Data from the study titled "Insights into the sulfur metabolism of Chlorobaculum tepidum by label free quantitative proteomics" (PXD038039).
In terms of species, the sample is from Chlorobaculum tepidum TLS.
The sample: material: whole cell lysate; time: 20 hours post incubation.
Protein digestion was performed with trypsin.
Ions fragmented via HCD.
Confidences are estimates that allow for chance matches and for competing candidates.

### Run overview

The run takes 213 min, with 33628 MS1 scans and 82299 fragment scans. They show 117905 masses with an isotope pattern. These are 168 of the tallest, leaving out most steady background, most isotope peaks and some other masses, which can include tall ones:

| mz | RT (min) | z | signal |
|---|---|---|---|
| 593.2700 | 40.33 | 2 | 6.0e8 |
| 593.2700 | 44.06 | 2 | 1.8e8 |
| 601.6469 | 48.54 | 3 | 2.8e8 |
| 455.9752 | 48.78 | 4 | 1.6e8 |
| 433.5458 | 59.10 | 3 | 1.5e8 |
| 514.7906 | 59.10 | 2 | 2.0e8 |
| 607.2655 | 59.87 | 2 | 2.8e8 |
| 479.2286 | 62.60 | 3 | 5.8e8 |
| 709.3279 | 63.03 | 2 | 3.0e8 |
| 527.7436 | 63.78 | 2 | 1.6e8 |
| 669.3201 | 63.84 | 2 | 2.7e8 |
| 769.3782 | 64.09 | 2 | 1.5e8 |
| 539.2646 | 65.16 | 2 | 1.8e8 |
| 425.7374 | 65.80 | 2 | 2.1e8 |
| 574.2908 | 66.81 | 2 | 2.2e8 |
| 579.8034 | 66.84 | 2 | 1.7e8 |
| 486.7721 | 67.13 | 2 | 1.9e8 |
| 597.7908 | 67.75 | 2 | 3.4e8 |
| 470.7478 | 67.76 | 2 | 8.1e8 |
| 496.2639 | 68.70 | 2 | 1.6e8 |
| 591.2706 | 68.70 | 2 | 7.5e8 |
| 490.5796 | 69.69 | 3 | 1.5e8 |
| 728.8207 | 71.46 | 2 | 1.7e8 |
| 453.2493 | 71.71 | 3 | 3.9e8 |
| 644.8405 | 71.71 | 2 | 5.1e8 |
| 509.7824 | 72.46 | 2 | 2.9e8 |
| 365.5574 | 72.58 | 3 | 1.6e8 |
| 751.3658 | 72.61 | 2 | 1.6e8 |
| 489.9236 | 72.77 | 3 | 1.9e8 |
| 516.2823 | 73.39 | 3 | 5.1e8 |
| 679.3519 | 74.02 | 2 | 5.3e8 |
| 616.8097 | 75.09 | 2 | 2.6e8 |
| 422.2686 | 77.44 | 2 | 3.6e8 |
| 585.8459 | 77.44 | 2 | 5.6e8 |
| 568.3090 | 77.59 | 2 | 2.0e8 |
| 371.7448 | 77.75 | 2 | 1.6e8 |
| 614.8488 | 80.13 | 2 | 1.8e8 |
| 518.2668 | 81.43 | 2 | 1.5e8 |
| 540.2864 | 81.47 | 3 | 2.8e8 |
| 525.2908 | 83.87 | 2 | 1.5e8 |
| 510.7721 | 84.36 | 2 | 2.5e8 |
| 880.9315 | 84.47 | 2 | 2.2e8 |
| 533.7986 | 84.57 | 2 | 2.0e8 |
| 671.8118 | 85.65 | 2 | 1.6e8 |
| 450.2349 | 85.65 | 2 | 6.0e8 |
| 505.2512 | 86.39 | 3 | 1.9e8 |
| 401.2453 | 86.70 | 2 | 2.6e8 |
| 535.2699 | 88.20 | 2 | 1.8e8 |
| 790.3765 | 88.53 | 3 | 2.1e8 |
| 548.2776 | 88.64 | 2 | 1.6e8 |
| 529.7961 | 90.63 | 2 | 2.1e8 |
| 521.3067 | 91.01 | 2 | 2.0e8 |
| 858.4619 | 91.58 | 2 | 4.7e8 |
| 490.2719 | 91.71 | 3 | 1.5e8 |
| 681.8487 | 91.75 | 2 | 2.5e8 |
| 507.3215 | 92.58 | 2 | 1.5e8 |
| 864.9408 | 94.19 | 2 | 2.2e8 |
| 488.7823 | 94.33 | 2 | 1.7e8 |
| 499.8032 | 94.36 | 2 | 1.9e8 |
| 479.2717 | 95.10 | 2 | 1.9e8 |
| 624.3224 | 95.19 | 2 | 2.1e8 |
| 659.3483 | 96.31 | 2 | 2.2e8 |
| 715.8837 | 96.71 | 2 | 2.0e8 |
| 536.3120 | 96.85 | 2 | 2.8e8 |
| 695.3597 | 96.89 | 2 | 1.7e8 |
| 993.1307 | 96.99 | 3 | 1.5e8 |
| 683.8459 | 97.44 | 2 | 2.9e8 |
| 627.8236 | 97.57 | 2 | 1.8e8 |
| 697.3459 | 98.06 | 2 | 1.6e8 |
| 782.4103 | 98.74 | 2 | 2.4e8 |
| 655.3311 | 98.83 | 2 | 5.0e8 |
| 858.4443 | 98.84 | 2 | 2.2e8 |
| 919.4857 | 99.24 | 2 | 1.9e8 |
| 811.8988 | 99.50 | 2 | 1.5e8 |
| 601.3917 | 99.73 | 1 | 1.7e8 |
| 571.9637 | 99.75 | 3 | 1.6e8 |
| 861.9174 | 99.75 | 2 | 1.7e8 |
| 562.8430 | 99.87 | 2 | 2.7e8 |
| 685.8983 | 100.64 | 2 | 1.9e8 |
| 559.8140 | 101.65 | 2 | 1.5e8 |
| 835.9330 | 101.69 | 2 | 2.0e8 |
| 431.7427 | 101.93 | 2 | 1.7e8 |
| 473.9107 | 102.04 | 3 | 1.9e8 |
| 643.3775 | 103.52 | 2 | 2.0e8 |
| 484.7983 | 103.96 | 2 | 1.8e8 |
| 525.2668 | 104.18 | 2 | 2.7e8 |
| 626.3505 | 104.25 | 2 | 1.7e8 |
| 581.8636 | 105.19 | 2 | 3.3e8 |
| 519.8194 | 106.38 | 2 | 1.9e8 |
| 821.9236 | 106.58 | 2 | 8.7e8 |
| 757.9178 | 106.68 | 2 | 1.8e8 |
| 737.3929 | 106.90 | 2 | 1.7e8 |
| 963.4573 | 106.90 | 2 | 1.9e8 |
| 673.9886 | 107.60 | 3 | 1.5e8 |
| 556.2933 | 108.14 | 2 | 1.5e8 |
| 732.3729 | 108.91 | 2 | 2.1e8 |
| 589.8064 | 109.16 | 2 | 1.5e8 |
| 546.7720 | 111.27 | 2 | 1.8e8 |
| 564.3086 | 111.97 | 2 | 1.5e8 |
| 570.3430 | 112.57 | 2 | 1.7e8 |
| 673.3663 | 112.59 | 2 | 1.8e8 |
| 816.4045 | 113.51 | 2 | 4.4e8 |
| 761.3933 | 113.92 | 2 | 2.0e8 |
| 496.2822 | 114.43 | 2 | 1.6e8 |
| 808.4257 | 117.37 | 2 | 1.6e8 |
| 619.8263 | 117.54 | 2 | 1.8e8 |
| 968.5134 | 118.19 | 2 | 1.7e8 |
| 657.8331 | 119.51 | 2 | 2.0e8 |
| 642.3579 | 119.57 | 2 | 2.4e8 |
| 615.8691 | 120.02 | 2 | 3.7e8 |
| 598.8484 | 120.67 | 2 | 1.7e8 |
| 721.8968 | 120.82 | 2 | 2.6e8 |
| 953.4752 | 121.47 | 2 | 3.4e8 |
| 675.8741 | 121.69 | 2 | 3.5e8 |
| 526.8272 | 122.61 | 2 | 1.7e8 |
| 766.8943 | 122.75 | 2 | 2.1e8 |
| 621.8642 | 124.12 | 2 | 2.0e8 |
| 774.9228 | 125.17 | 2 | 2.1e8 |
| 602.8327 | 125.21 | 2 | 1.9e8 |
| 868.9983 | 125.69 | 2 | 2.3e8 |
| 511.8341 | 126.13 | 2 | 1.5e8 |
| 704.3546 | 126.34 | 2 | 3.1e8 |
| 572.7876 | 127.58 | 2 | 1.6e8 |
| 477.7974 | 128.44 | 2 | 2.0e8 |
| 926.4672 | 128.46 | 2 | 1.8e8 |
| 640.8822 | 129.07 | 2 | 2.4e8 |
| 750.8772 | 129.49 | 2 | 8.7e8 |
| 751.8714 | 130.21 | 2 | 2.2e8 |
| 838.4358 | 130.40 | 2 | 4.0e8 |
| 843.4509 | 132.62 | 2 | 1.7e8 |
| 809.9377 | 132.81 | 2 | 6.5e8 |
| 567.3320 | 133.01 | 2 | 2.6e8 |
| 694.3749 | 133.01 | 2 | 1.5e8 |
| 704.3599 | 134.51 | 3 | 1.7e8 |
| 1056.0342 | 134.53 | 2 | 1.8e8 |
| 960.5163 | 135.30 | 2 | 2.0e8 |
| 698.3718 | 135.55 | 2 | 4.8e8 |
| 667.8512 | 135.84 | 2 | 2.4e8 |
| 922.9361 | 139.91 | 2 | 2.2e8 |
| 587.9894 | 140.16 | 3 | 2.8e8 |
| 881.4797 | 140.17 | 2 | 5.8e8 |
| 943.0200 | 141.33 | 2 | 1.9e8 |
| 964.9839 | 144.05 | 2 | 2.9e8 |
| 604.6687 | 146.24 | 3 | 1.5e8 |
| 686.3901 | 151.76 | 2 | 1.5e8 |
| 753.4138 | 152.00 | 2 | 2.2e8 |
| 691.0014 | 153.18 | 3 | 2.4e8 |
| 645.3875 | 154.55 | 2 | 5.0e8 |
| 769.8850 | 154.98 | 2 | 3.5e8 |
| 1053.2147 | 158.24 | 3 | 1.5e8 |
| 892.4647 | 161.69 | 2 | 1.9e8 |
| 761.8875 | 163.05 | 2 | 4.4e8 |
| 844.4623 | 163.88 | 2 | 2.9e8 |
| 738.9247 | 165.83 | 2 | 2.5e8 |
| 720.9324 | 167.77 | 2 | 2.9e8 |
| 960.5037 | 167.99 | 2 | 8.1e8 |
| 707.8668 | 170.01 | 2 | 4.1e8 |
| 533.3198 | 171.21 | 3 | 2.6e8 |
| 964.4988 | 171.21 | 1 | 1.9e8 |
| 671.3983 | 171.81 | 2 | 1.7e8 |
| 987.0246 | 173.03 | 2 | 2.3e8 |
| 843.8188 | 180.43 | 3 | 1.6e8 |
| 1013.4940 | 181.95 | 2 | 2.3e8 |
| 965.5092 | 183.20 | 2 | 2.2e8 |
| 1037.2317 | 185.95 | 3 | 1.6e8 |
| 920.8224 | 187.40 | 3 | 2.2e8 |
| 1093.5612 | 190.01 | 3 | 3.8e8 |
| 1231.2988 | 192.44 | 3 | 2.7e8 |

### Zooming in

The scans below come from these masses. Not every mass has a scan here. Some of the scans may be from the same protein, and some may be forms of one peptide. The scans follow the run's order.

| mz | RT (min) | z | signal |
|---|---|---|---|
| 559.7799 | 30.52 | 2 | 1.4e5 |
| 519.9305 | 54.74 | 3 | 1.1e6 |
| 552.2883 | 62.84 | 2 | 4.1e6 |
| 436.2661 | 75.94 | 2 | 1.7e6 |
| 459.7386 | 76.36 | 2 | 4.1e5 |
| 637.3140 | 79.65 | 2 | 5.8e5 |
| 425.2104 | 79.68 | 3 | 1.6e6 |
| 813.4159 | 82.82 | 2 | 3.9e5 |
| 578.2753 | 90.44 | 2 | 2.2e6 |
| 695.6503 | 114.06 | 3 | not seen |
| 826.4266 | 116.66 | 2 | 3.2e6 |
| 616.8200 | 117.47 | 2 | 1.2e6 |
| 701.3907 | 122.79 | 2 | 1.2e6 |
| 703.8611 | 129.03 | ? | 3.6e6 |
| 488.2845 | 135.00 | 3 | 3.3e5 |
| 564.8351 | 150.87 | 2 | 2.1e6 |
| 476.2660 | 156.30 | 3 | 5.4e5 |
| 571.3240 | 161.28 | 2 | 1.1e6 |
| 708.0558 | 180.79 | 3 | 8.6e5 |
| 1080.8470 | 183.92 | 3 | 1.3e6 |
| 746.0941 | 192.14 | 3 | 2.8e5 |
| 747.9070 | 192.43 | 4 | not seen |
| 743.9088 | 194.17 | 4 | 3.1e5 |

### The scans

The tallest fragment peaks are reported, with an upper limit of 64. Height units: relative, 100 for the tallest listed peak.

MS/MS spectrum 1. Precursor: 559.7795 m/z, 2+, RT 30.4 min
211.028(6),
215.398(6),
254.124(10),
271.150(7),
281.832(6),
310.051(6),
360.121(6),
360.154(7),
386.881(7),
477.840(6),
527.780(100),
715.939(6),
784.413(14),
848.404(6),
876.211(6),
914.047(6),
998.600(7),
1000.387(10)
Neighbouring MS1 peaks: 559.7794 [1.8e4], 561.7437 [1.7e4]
Putative peptide: unassigned

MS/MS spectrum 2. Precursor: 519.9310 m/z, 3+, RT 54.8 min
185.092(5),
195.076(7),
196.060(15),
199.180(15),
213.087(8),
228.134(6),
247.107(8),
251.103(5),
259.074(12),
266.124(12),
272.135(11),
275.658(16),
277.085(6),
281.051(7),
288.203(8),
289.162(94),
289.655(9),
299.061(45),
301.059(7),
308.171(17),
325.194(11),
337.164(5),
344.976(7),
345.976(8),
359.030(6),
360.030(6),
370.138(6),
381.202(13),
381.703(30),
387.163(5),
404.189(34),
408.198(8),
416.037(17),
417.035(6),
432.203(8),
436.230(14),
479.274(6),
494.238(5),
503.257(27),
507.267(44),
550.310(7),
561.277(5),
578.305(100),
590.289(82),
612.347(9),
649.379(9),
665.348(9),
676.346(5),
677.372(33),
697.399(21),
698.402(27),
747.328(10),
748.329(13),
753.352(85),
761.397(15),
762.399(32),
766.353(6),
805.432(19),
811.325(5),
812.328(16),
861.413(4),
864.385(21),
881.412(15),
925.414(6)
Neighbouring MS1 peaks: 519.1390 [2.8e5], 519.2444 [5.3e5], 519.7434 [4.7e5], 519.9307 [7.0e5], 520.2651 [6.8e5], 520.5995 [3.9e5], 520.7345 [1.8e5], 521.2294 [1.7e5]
Putative peptide: AVHQAAVQYSVDNR - 99%
Protein: Glutamate dehydrogenase (gdhA, Q8KAX7)
Peak annotations: 289.162 y2; 404.189 y3; 503.257 y4; 590.289 y5; 753.352 y6; 881.412 y7; 308.171 b3; 436.230 b4; 507.267 b5; 578.305 b6; 289.655 b6^2+; 677.372 b7; 805.432 b8; 272.135 y2-NH3; 387.163 y3-NH3; 864.385 y7-NH3; 432.203 y7-H2O^2+; 561.277 b6-NH3; 479.274 a5; 550.310 a6; 649.379 a7; 228.134 internal-VQ; 251.103 internal-YS; 266.124 internal-HQ; 337.164 internal-HQA; 408.198 internal-HQAA

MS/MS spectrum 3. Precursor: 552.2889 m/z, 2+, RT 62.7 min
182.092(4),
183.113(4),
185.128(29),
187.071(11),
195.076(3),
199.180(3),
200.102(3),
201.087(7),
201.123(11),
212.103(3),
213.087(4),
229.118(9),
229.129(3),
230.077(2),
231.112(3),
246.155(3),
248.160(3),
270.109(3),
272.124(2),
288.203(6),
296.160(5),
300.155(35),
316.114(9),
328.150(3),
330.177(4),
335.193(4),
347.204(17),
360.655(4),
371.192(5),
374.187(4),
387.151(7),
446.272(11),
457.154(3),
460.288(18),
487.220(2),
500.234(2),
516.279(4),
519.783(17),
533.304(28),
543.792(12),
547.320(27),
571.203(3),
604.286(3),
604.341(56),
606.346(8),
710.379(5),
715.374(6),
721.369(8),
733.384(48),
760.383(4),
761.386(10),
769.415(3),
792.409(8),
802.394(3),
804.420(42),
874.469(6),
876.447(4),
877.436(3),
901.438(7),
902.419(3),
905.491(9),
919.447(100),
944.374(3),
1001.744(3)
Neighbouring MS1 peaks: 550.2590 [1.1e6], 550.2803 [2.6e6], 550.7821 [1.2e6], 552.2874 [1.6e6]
Putative peptide: ALDAEASGTLR - 99%
Protein: DNA mismatch repair protein MutS (mutS, Q8KCC0)
Peak annotations: 288.203 y2; 446.272 y4; 533.304 y5; 604.341 y6; 733.384 y7; 804.420 y8; 919.447 y9; 185.128 b2; 300.155 b3; 371.192 b4; 500.234 b5; 516.279 y5-NH3; 715.374 y7-H2O; 901.438 y9-H2O; 902.419 y9-NH3; 187.071 internal-DA; 201.087 internal-AE; 201.123 internal-LD-CO; 229.118 internal-LD; 272.124 internal-AEA; 316.114 internal-DAE; 387.151 internal-DAEA
Probable second peptide in the scan: QALADTGLSTK (2+), giving 200.102 b2; 248.160 y2; 335.193 y3; 606.346 y6; 721.369 y7; 792.409 y8; 905.491 y9

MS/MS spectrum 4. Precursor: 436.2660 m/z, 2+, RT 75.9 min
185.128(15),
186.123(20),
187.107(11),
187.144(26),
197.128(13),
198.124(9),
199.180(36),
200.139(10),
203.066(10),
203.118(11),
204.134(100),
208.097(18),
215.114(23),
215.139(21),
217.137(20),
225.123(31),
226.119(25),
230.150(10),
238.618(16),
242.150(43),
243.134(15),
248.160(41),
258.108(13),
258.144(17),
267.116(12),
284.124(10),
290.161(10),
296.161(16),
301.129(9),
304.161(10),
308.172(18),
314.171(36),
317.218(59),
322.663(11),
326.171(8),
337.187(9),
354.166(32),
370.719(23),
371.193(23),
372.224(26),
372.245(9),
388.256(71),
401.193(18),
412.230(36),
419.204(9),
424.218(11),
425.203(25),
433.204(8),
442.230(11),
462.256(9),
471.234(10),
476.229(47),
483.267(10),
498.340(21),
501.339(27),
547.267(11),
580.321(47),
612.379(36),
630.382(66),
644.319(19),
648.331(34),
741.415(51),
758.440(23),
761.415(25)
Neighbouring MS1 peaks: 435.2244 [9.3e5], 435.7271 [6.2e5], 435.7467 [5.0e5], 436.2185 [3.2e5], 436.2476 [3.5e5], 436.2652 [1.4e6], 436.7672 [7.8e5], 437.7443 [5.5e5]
Putative peptide: LQEIALGK - 99%
Protein: DNA mismatch repair protein MutS (mutS, Q8KCC0)
Peak annotations: 204.134 y2; 317.218 y3; 388.256 y4; 501.339 y5; 630.382 y6; 758.440 y7; 242.150 b2; 371.193 b3; 186.123 y2-H2O; 187.107 y2-NH3; 741.415 y7-NH3; 370.719 y7-H2O^2+; 225.123 b2-NH3; 354.166 b3-NH3; 296.161 internal-EIA-H2O; 314.171 internal-EIA; 442.230 internal-QEIA

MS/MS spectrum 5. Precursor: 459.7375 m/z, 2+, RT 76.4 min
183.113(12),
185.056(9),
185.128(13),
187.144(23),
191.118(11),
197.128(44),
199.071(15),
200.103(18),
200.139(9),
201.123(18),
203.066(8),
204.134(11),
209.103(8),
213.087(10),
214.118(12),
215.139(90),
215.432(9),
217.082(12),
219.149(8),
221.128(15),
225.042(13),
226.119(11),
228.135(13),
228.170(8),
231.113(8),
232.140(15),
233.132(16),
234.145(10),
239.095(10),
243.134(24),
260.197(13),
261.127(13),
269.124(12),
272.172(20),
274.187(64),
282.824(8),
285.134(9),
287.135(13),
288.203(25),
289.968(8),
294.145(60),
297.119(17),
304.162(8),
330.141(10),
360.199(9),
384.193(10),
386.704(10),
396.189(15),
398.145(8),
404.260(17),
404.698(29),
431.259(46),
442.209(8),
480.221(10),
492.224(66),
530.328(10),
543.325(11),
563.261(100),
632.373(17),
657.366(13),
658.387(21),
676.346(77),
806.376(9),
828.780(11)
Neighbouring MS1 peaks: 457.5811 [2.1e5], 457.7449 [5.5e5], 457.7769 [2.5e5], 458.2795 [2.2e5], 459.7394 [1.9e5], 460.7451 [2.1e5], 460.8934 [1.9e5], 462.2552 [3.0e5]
Putative peptide: EILAGMER - 95%
Protein: DNA mismatch repair protein MutS (mutS, Q8KCC0)
Peak annotations: 304.162 y2; 492.224 y4; 563.261 y5; 676.346 y6; 243.134 b2; 287.135 y2-NH3; 386.704 y7-NH3^2+; 215.139 a2

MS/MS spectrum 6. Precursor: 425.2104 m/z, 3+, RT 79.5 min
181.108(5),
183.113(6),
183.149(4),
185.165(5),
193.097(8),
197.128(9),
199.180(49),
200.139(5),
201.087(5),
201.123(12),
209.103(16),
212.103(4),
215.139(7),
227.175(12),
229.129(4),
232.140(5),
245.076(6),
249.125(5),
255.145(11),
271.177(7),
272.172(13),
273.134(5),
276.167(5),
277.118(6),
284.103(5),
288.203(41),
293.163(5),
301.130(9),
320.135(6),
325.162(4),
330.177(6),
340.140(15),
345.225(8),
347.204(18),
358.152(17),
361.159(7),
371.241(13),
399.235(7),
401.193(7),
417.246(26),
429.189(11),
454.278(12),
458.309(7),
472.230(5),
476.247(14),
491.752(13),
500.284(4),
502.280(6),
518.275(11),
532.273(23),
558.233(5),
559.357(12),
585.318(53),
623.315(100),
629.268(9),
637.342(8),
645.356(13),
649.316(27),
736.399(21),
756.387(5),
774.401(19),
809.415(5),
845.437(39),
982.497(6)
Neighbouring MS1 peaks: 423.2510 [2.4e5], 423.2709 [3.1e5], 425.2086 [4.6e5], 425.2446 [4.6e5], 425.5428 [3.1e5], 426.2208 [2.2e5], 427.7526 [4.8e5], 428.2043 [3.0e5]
Putative peptide: AGYHAELDELR - 99%
Protein: DNA mismatch repair protein MutS (mutS, Q8KCC0)
Peak annotations: 288.203 y2; 417.246 y3; 532.273 y4; 645.356 y5; 774.401 y6; 845.437 y7; 982.497 y8; 491.752 y8^2+; 429.189 b4; 629.268 b6; 271.177 y2-NH3; 399.235 y3-H2O; 756.387 y6-H2O; 401.193 a4; 358.152 internal-GYH
Probable second peptide in the scan: IIFETAR (2+), giving 227.175 b2; 347.204 y3; 476.247 y4; 623.315 y5; 736.399 y6

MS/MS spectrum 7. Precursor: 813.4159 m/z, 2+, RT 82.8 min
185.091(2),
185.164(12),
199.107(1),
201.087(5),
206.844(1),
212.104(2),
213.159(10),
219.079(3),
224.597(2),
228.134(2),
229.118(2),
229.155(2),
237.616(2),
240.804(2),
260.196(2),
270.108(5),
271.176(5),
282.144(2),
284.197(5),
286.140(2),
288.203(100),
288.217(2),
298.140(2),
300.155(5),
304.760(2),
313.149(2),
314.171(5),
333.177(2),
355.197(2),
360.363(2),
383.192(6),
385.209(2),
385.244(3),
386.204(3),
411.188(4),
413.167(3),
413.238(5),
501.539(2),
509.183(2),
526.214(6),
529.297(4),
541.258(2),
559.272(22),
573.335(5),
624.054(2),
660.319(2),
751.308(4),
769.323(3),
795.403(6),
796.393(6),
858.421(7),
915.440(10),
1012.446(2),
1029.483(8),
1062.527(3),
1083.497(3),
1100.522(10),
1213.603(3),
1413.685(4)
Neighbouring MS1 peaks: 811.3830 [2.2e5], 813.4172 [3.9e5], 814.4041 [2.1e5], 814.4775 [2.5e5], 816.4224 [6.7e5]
Putative peptide: IVAELANGPTTPEADK - 90%
Protein: Glutamate dehydrogenase (gdhA, Q8KAX7)
Peak annotations: 333.177 y3; 559.272 y5; 660.319 y6; 858.421 y8; 915.440 y9; 1029.483 y10; 1100.522 y11; 1213.603 y12; 1413.685 y14; 213.159 b2; 284.197 b3; 413.238 b4; 541.258 y5-H2O; 1083.497 y11-NH3; 185.164 a2; 385.244 a4; 282.144 internal-VAE-H2O; 298.140 internal-PEA; 300.155 internal-VAE; 314.171 internal-AEL; 385.209 internal-AELA; 413.167 internal-PEAD

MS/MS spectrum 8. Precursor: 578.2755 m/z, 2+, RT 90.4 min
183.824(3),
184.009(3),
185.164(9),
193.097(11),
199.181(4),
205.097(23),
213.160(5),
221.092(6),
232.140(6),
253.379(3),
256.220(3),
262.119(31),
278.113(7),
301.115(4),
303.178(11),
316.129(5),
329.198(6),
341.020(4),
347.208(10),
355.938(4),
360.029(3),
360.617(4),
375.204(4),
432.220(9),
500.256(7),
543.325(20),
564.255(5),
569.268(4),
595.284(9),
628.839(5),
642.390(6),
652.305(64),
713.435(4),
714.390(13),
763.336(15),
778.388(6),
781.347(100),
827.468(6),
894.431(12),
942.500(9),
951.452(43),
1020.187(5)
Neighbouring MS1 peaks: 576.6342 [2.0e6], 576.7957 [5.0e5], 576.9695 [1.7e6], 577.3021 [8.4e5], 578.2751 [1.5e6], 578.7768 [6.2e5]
Putative peptide: GFGIEGYEAGR - 99%
Protein: DNA mismatch repair protein MutS (mutS, Q8KCC0)
Peak annotations: 232.140 y2; 303.178 y3; 432.220 y4; 595.284 y5; 652.305 y6; 781.347 y7; 894.431 y8; 951.452 y9; 205.097 b2; 262.119 b3; 375.204 b4; 763.336 y7-H2O; 347.208 a4; 569.268 p-H2O^2+; 193.097 internal-GY-CO; 221.092 internal-GY

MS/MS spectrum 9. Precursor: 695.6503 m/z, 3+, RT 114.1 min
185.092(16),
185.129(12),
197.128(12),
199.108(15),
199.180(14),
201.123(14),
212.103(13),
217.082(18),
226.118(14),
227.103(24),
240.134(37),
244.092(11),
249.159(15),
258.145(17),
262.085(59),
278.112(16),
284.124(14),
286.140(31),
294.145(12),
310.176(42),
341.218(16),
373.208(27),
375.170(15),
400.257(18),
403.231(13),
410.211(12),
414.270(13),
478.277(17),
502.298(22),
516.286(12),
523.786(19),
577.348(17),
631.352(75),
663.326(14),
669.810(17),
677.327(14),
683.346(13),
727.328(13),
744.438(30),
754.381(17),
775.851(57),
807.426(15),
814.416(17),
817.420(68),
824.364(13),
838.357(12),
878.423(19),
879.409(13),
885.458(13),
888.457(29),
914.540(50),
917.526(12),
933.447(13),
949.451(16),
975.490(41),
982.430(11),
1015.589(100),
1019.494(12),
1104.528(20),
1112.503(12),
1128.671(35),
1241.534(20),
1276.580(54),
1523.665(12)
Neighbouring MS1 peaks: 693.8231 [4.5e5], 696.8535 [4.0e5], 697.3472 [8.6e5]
Putative peptide: GSIYNPDGFDHQALMEYK - 90%
Protein: Glutamate dehydrogenase (gdhA, Q8KAX7)
Peak annotations: 310.176 y2; 683.346 y5; 754.381 y6; 1019.494 y8; 669.810 y11^2+; 727.328 y12^2+; 775.851 y13^2+; 258.145 b3; 824.364 y14-NH3^2+; 240.134 b3-H2O
Probable second peptide in the scan: IGDESAWEVIDR (2+), giving 286.140 b3; 403.231 y3; 502.298 y4; 817.420 y6; 888.457 y7; 975.490 y8; 1104.528 y9; 1276.580 y11

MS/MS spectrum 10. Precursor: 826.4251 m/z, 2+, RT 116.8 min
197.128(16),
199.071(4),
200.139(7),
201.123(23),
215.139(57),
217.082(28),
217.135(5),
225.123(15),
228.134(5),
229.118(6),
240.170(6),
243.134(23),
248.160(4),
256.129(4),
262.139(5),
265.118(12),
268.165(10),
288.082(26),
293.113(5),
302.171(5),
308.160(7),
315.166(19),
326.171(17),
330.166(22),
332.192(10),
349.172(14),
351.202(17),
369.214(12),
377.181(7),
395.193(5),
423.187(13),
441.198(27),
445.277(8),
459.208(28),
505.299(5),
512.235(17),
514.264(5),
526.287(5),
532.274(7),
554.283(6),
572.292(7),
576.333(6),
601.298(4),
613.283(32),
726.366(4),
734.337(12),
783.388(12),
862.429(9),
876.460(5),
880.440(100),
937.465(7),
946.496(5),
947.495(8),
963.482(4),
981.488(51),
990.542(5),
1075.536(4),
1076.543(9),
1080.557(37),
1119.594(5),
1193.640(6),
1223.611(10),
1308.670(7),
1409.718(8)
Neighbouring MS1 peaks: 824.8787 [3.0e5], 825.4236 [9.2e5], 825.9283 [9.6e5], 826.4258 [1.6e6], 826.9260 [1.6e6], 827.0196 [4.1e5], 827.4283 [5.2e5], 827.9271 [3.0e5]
Putative peptide: EITDIVTPGITYSDK - 99%
Protein: DNA mismatch repair protein MutS (mutS, Q8KCC0)
Peak annotations: 262.139 y2; 349.172 y3; 512.235 y4; 613.283 y5; 726.366 y6; 783.388 y7; 880.440 y8; 981.488 y9; 1080.557 y10; 1193.640 y11; 1308.670 y12; 1409.718 y13; 243.134 b2; 459.208 b4; 572.292 b5; 862.429 y8-H2O; 963.482 y9-H2O; 225.123 b2-H2O; 326.171 b3-H2O; 441.198 b4-H2O; 554.283 b5-H2O; 215.139 a2; 199.071 internal-TD-H2O; 217.082 internal-TD; 229.118 internal-DI; 256.129 internal-TPG; 265.118 internal-TY; 268.165 internal-PGI; 330.166 internal-ITD; 369.214 internal-TPGI; 532.274 internal-PGITY
Probable second peptide in the scan: SLNLFEANTSQIGQK (2+), giving 201.123 b2; 315.166 b3; 332.192 y3; 445.277 y4; 946.496 y9; 1075.536 y10

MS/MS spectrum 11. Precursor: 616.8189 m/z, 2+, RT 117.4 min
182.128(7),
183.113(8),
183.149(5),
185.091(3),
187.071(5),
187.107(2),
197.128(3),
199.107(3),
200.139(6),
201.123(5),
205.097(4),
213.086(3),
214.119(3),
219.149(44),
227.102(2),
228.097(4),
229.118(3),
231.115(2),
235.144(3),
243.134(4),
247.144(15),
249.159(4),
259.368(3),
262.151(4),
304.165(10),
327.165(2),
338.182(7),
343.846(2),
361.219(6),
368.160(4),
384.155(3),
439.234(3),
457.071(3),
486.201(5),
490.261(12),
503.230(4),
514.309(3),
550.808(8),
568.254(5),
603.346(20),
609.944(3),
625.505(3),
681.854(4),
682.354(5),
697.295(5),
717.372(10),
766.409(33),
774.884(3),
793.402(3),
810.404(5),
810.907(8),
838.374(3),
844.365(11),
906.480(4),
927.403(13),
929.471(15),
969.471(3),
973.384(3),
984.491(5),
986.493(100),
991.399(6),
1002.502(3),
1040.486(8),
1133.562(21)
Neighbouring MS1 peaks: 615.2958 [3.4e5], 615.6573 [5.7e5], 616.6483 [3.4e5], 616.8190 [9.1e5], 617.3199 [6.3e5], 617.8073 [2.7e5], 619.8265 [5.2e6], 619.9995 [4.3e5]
Putative peptide: VFGYYIEVSR - 99%
Protein: DNA mismatch repair protein MutS (mutS, Q8KCC0)
Peak annotations: 262.151 y2; 361.219 y3; 490.261 y4; 603.346 y5; 766.409 y6; 929.471 y7; 986.493 y8; 1133.562 y9; 247.144 b2; 304.165 b3; 969.471 y8-NH3; 219.149 a2; 187.107 internal-VS; 201.123 internal-EV-CO; 205.097 internal-FG; 229.118 internal-EV; 243.134 internal-IE; 368.160 internal-FGY; 384.155 internal-GYY

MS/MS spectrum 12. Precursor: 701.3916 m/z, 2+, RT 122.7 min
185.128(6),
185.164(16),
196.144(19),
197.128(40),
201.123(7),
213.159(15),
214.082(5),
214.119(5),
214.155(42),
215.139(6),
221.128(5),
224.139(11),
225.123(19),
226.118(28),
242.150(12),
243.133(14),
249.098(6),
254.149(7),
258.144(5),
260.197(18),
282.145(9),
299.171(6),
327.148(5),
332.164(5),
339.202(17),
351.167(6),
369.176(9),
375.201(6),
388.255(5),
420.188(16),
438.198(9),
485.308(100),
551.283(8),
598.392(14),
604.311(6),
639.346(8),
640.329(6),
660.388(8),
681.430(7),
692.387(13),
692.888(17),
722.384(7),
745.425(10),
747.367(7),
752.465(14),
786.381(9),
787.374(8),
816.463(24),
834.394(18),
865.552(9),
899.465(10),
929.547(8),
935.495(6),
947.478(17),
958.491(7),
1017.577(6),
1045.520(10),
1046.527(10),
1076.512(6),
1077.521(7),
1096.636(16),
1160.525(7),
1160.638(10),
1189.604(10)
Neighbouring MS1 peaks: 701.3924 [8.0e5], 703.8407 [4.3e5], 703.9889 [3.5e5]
Putative peptide: QLGSSLAM(ox)IPQLK - 99%
Protein: DNA mismatch repair protein MutS (mutS, Q8KCC0)
Peak annotations: 260.197 y2; 388.255 y3; 485.308 y4; 598.392 y5; 745.425 y6; 816.463 y7; 929.547 y8; 1160.638 y11; 242.150 b2; 299.171 b3; 681.430 y6-CH4SO; 752.465 y7-CH4SO; 865.552 y8-CH4SO; 1096.636 y11-CH4SO; 224.139 b2-H2O; 225.123 b2-NH3; 282.145 b3-NH3; 369.176 b4-NH3; 639.346 b7-H2O; 640.329 b7-NH3; 786.381 b8-H2O; 899.465 b9-H2O; 214.155 a2; 692.387 p-H2O^2+; 185.128 internal-LA; 201.123 internal-SL; 226.118 internal-PQ; 258.144 internal-LGS; 332.164 internal-LAM(ox); 339.202 internal-IPQ; 692.888 p-H2O^2+ isotope

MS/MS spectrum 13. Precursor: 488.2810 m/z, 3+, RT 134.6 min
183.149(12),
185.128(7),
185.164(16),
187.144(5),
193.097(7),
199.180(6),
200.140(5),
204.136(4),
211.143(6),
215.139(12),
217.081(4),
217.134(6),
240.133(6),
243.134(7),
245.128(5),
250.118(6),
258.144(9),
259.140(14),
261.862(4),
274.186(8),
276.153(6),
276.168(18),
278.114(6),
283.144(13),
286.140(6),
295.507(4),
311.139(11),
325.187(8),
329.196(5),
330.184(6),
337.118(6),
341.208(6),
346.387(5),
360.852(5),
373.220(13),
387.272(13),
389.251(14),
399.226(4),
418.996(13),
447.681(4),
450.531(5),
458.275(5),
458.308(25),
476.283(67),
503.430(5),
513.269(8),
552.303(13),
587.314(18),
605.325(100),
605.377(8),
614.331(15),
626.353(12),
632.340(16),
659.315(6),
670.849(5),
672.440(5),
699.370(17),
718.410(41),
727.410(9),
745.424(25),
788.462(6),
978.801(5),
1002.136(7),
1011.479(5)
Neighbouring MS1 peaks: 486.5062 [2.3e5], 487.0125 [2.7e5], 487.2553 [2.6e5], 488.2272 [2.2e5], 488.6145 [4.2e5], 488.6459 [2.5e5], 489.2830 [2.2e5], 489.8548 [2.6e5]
Putative peptide: FKAPSTLIESITR - 99%
Protein: Putative zinc-finger domain-containing protein (CT0647, Q8KEN9)
Peak annotations: 389.251 y3; 476.283 y4; 605.325 y5; 718.410 y6; 276.168 b2; 632.340 b6; 745.424 b7; 373.220 b7^2+; 458.275 y4-H2O; 587.314 y5-H2O; 329.196 b3-H2O; 330.184 b3-NH3; 614.331 b6-H2O; 727.410 b7-H2O; 187.144 internal-TL-CO; 200.140 internal-KA; 215.139 internal-TL; 217.081 internal-ES; 243.134 internal-IE; 286.140 internal-PST; 399.226 internal-PSTL

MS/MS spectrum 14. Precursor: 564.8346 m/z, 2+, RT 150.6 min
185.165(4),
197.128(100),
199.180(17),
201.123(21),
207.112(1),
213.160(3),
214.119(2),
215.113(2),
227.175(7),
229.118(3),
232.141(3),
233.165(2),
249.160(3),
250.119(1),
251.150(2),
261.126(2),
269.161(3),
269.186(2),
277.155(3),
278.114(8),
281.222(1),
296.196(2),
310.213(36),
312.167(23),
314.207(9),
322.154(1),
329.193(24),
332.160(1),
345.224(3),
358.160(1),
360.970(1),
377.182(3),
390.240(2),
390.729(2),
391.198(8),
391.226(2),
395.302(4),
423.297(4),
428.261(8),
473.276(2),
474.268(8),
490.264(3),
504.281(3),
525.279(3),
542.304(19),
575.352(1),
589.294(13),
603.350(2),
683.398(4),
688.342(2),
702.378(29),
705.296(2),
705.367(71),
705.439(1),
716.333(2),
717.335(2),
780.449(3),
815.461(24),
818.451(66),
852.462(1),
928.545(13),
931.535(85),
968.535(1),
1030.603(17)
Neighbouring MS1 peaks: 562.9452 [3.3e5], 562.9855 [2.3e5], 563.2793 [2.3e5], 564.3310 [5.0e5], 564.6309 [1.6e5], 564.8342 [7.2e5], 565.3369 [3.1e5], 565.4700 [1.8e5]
Putative peptide: SLLLLDEIGR - 99%
Protein: DNA mismatch repair protein MutS (mutS, Q8KCC0)
Peak annotations: 232.141 y2; 345.224 y3; 474.268 y4; 589.294 y5; 702.378 y6; 815.461 y7; 928.545 y8; 201.123 b2; 314.207 b3; 215.113 y2-NH3; 296.196 b3-H2O

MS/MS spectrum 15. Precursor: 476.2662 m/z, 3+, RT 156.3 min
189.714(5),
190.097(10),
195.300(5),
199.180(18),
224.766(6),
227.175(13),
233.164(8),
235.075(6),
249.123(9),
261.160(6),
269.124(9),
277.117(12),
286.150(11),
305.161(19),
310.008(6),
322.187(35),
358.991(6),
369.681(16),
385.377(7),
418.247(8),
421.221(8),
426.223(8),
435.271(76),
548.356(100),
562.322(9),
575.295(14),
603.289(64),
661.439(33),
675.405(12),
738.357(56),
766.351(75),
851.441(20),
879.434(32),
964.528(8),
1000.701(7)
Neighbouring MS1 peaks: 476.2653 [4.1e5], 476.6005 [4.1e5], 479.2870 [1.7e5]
Putative peptide: ERYPGYLLLFR - 99%
Protein: DNA mismatch repair protein MutS (mutS, Q8KCC0)
Peak annotations: 322.187 y2; 435.271 y3; 548.356 y4; 661.439 y5; 286.150 b2; 603.289 b5; 766.351 b6; 879.434 b7; 305.161 y2-NH3; 418.247 y3-NH3; 269.124 b2-NH3; 421.221 a3; 575.295 a5; 738.357 a6; 851.441 a7; 199.180 internal-LL-CO; 227.175 internal-LL; 233.164 internal-LF-CO; 261.160 internal-LF

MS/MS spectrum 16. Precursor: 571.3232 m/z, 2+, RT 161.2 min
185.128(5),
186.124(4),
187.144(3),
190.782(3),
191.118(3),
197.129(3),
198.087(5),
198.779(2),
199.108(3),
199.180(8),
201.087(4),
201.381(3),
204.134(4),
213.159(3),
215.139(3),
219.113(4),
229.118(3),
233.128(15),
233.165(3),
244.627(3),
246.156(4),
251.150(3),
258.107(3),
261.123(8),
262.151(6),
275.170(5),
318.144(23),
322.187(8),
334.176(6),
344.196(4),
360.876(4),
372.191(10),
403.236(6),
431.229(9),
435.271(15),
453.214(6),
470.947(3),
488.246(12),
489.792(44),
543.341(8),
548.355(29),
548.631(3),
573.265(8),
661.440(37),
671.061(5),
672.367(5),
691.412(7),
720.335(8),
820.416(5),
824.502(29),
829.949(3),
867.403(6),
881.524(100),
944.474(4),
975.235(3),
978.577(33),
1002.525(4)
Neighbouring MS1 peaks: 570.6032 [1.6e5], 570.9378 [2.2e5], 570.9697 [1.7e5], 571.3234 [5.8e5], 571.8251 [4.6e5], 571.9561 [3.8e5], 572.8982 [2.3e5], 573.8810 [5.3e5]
Compared with scan 15, this peptide measures about 285.14 Da lighter. Shared peaks include that scan's y2, y3, y4 and y5. Moved by the same mass: that scan's b5 to 318.144 (b3 here).
Putative peptide: YPGYLLLFR - 99%
Protein: DNA mismatch repair protein MutS (mutS, Q8KCC0)
Peak annotations: 322.187 y2; 435.271 y3; 548.355 y4; 661.440 y5; 824.502 y6; 881.524 y7; 978.577 y8; 489.792 y8^2+; 261.123 b2; 318.144 b3; 233.128 a2; 334.176 internal-GYL; 431.229 internal-PGYL

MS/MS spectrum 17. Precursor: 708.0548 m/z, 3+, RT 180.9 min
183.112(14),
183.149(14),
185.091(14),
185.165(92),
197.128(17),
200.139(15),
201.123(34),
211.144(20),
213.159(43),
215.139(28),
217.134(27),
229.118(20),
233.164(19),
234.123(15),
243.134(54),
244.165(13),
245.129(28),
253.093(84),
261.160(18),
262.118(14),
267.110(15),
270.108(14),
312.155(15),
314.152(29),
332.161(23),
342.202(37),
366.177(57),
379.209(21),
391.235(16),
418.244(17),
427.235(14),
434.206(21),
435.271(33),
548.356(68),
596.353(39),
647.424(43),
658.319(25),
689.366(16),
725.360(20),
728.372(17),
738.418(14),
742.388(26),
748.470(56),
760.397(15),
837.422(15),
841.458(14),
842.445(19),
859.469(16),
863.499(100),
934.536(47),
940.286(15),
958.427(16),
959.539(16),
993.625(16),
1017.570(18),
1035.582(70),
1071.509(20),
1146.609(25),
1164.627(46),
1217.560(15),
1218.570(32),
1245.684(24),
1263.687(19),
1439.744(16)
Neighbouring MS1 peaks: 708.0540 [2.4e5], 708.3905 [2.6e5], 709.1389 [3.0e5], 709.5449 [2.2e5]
Putative peptide: IVNFNATVVETADTVIFLR - 99%
Protein: DNA mismatch repair protein MutS (mutS, Q8KCC0)
Peak annotations: 435.271 y3; 548.356 y4; 647.424 y5; 748.470 y6; 863.499 y7; 934.536 y8; 1035.582 y9; 1164.627 y10; 1263.687 y11; 213.159 b2; 760.397 b7; 859.469 b8; 418.244 y3-NH3; 1017.570 y9-H2O; 1146.609 y10-H2O; 1245.684 y11-H2O; 742.388 b7-H2O; 841.458 b8-H2O; 842.445 b8-NH3; 185.165 a2; 183.112 internal-TV-H2O; 201.123 internal-TV; 229.118 internal-VE; 233.164 internal-IF-CO; 234.123 internal-NF-CO; 261.160 internal-IF; 262.118 internal-NF; 434.206 internal-FNAT

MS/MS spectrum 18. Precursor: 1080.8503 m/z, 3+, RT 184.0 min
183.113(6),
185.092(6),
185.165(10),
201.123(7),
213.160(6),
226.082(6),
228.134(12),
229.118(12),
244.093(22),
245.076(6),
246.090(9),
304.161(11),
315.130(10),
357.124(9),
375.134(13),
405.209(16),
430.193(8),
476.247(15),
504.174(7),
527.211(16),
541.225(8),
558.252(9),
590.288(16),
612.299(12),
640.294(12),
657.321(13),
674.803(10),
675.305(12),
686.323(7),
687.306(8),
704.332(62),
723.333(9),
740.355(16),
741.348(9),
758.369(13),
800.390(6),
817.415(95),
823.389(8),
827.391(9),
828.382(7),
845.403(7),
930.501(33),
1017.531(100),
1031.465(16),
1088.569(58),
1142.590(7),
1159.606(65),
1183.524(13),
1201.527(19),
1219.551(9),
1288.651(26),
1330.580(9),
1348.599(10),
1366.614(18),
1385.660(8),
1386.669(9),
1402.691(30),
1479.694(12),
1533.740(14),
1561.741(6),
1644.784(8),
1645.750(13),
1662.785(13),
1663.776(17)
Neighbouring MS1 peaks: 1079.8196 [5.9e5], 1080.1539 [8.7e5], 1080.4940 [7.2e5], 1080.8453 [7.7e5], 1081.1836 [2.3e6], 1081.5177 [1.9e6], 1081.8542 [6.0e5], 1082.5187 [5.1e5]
Putative peptide: VGASDNLTSGESTFLVEMNEAASILNNATER - 99%
Protein: DNA mismatch repair protein MutS (mutS, Q8KCC0)
Peak annotations: 304.161 y2; 405.209 y3; 476.247 y4; 590.288 y5; 704.332 y6; 817.415 y7; 930.501 y8; 1017.531 y9; 1088.569 y10; 1159.606 y11; 1288.651 y12; 1402.691 y13; 1533.740 y14; 1662.785 y15; 228.134 b3; 430.193 b5; 657.321 b7; 758.369 b8; 845.403 b9; 1031.465 b11; 1219.551 b13; 1366.614 b14; 1479.694 b15; 686.323 y6-H2O; 687.306 y6-NH3; 800.390 y7-NH3; 1385.660 y13-NH3; 1645.750 y15-NH3; 527.211 b6-NH3; 640.294 b7-NH3; 740.355 b8-H2O; 741.348 b8-NH3; 827.391 b9-H2O; 1201.527 b13-H2O; 1348.599 b14-H2O; 1561.741 b16-NH3; 183.113 internal-SI-H2O; 185.165 internal-LV-CO; 201.123 internal-SI; 213.160 internal-LV; 226.082 internal-NE-H2O; 229.118 internal-VE; 244.093 internal-NE; 246.090 internal-MN; 315.130 internal-NEA; 357.124 internal-EMN-H2O; 375.134 internal-EMN; 504.174 internal-EMNE; 1386.669 y13-NH3 isotope; 1663.776 y15 isotope

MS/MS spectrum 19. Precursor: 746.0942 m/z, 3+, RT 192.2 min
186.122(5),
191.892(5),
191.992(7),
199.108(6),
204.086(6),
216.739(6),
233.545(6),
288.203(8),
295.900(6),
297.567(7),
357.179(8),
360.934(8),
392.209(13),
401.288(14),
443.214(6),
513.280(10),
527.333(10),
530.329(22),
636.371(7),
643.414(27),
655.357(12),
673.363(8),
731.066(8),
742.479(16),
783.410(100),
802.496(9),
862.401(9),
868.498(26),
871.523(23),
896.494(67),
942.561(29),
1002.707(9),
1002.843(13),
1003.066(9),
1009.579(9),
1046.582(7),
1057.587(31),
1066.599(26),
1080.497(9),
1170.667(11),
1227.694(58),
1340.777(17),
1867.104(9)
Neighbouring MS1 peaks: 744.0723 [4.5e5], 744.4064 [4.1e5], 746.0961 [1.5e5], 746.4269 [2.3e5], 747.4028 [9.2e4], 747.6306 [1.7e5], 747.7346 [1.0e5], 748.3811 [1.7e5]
Putative peptide: RQLDAAAGIIGLDAEVLELLR - 99%
Protein: Glutamate dehydrogenase (gdhA, Q8KAX7)
Peak annotations: 288.203 y2; 401.288 y3; 530.329 y4; 643.414 y5; 742.479 y6; 871.523 y7; 942.561 y8; 1057.587 y9; 1170.667 y10; 1227.694 y11; 1340.777 y12; 513.280 b4; 655.357 b6; 783.410 b8; 392.209 b8^2+; 896.494 b9; 1009.579 b10; 1066.599 b11; 868.498 a9; 357.179 internal-QLD

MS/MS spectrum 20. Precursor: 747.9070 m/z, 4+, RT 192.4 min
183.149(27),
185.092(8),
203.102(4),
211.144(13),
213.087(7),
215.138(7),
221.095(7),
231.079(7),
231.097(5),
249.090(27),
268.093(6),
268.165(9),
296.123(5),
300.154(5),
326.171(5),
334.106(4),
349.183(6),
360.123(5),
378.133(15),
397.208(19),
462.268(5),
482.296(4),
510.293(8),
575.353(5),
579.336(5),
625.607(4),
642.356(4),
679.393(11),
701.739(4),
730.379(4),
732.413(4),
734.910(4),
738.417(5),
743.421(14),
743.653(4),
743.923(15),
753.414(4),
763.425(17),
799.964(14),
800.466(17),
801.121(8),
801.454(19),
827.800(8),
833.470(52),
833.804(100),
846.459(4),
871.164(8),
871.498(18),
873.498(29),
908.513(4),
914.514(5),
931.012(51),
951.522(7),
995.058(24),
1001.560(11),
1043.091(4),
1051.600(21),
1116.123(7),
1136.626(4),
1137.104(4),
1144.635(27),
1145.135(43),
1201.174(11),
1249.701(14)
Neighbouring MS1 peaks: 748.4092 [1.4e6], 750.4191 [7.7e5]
Putative peptide: M(ox)TELPLGELKDFLQSLRPSEILISSR - 99%
Protein: DNA mismatch repair protein MutS (mutS, Q8KCC0)
Peak annotations: 349.183 y3; 462.268 y4; 575.353 y5; 1001.560 y9; 579.336 y10^2+; 679.393 y12^2+; 743.421 y13^2+; 799.964 y14^2+; 873.498 y15^2+; 931.012 y16^2+; 995.058 y17^2+; 1051.600 y18^2+; 1116.123 y19^2+; 1144.635 y20^2+; 763.425 y20^3+; 1201.174 y21^2+; 801.121 y21^3+; 1249.701 y22^2+; 833.470 y22^3+; 871.164 y23^3+; 249.090 b2; 378.133 b3; 734.910 y13-NH3^2+; 1043.091 y18-NH3^2+; 185.092 b2-CH4SO; 231.079 b2-H2O; 360.123 b3-H2O; 221.095 a2; 743.653 p-NH3^4+; 183.149 internal-LP-CO; 203.102 internal-TE-CO; 211.144 internal-LP; 213.087 internal-TE-H2O; 231.097 internal-TE; 268.165 internal-PLG; 300.154 internal-LGE; 397.208 internal-PLGE; 510.293 internal-PLGEL; 743.923 y13^2+ isotope; 800.466 y14^2+ isotope; 801.454 y21^3+ isotope; 833.804 y22^3+ isotope; 871.498 y23^3+ isotope; 1145.135 y20^2+ isotope

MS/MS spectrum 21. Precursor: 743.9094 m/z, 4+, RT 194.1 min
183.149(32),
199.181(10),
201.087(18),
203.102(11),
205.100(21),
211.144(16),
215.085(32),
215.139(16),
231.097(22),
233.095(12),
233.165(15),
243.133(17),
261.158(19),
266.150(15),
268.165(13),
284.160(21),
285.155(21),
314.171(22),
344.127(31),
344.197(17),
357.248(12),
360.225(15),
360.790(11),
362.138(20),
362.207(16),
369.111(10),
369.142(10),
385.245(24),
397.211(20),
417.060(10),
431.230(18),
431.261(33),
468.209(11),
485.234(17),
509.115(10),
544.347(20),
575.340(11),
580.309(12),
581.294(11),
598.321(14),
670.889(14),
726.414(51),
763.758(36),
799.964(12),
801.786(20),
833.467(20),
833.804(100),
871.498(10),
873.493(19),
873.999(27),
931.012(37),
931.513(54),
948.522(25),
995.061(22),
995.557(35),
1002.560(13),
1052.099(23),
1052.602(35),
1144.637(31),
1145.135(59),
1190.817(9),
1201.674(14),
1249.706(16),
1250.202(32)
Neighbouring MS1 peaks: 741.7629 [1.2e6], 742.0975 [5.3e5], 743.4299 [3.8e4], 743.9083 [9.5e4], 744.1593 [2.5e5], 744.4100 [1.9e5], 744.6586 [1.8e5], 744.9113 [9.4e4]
Against scan 20, the neutral mass is about 15.99 Da lighter. Recurring here: scan 20's y5, y14^2+, y15^2+, y16^2+, y17^2+, y20^2+, y22^2+ and y22^3+. Shifted by that mass: that scan's b2 to 233.095, b3 to 362.138.
Putative peptide: MTELPLGELKDFLQSLRPSEILISSR - 90%
Protein: DNA mismatch repair protein MutS (mutS, Q8KCC0)
Peak annotations: 575.340 y5; 799.964 y14^2+; 873.493 y15^2+; 931.012 y16^2+; 995.061 y17^2+; 1144.637 y20^2+; 1249.706 y22^2+; 833.467 y22^3+; 233.095 b2; 362.138 b3; 670.889 y12-NH3^2+; 215.085 b2-H2O; 344.127 b3-H2O; 205.100 a2; 268.165 internal-PLG; 873.999 y15^2+ isotope; 931.513 y16^2+ isotope; 995.557 y17^2+ isotope; 1145.135 y20^2+ isotope; 1250.202 y22^2+ isotope

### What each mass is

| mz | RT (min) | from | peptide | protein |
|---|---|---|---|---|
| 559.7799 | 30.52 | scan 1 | no label | - |
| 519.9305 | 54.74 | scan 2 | AVHQAAVQYSVDNR | gdhA |
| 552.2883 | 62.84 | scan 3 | ALDAEASGTLR | mutS |
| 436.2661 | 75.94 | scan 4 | LQEIALGK | mutS |
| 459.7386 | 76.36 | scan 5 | EILAGMER | mutS |
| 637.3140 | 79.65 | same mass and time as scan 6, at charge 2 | AGYHAELDELR | mutS |
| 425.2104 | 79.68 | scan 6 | AGYHAELDELR | mutS |
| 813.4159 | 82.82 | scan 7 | IVAELANGPTTPEADK | gdhA |
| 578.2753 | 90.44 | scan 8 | GFGIEGYEAGR | mutS |
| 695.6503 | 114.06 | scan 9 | GSIYNPDGFDHQALMEYK | gdhA |
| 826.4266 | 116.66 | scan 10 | EITDIVTPGITYSDK | mutS |
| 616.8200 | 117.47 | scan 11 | VFGYYIEVSR | mutS |
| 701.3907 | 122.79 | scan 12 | QLGSSLAM(ox)IPQLK | mutS |
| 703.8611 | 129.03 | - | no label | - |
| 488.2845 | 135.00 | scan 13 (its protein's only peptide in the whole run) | FKAPSTLIESITR | Putative zinc-finger domain-containing protein (Q8KEN9) (rests on one peptide) |
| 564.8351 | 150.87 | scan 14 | SLLLLDEIGR | mutS |
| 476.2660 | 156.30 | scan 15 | ERYPGYLLLFR | mutS |
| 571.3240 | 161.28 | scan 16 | YPGYLLLFR | mutS |
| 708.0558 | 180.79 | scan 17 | IVNFNATVVETADTVIFLR | mutS |
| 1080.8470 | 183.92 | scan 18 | VGASDNLTSGESTFLVEMNEAASILNNATER | mutS |
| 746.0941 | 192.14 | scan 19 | RQLDAAAGIIGLDAEVLELLR | gdhA |
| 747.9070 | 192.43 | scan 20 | M(ox)TELPLGELKDFLQSLRPSEILISSR | mutS |
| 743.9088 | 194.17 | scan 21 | MTELPLGELKDFLQSLRPSEILISSR | mutS |

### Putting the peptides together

- Scans 2, 7, 9 and 19: 4 peptides of Glutamate dehydrogenase (gdhA, Q8KAX7). These scans cover residues 15-35, 248-265, 314-329 and 384-397 of its 418 residues.
- Scans 3, 4, 5, 6, 8, 10, 11, 12, 14, 15, 16, 17, 18, 20 and 21: 14 peptides of DNA mismatch repair protein MutS (mutS, Q8KCC0). These scans cover residues 24-34, 111-125, 163-188, 234-244, 381-393, 424-434, 441-451, 484-493, 673-713, 758-776, 807-814 and 869-876 of its 878 residues.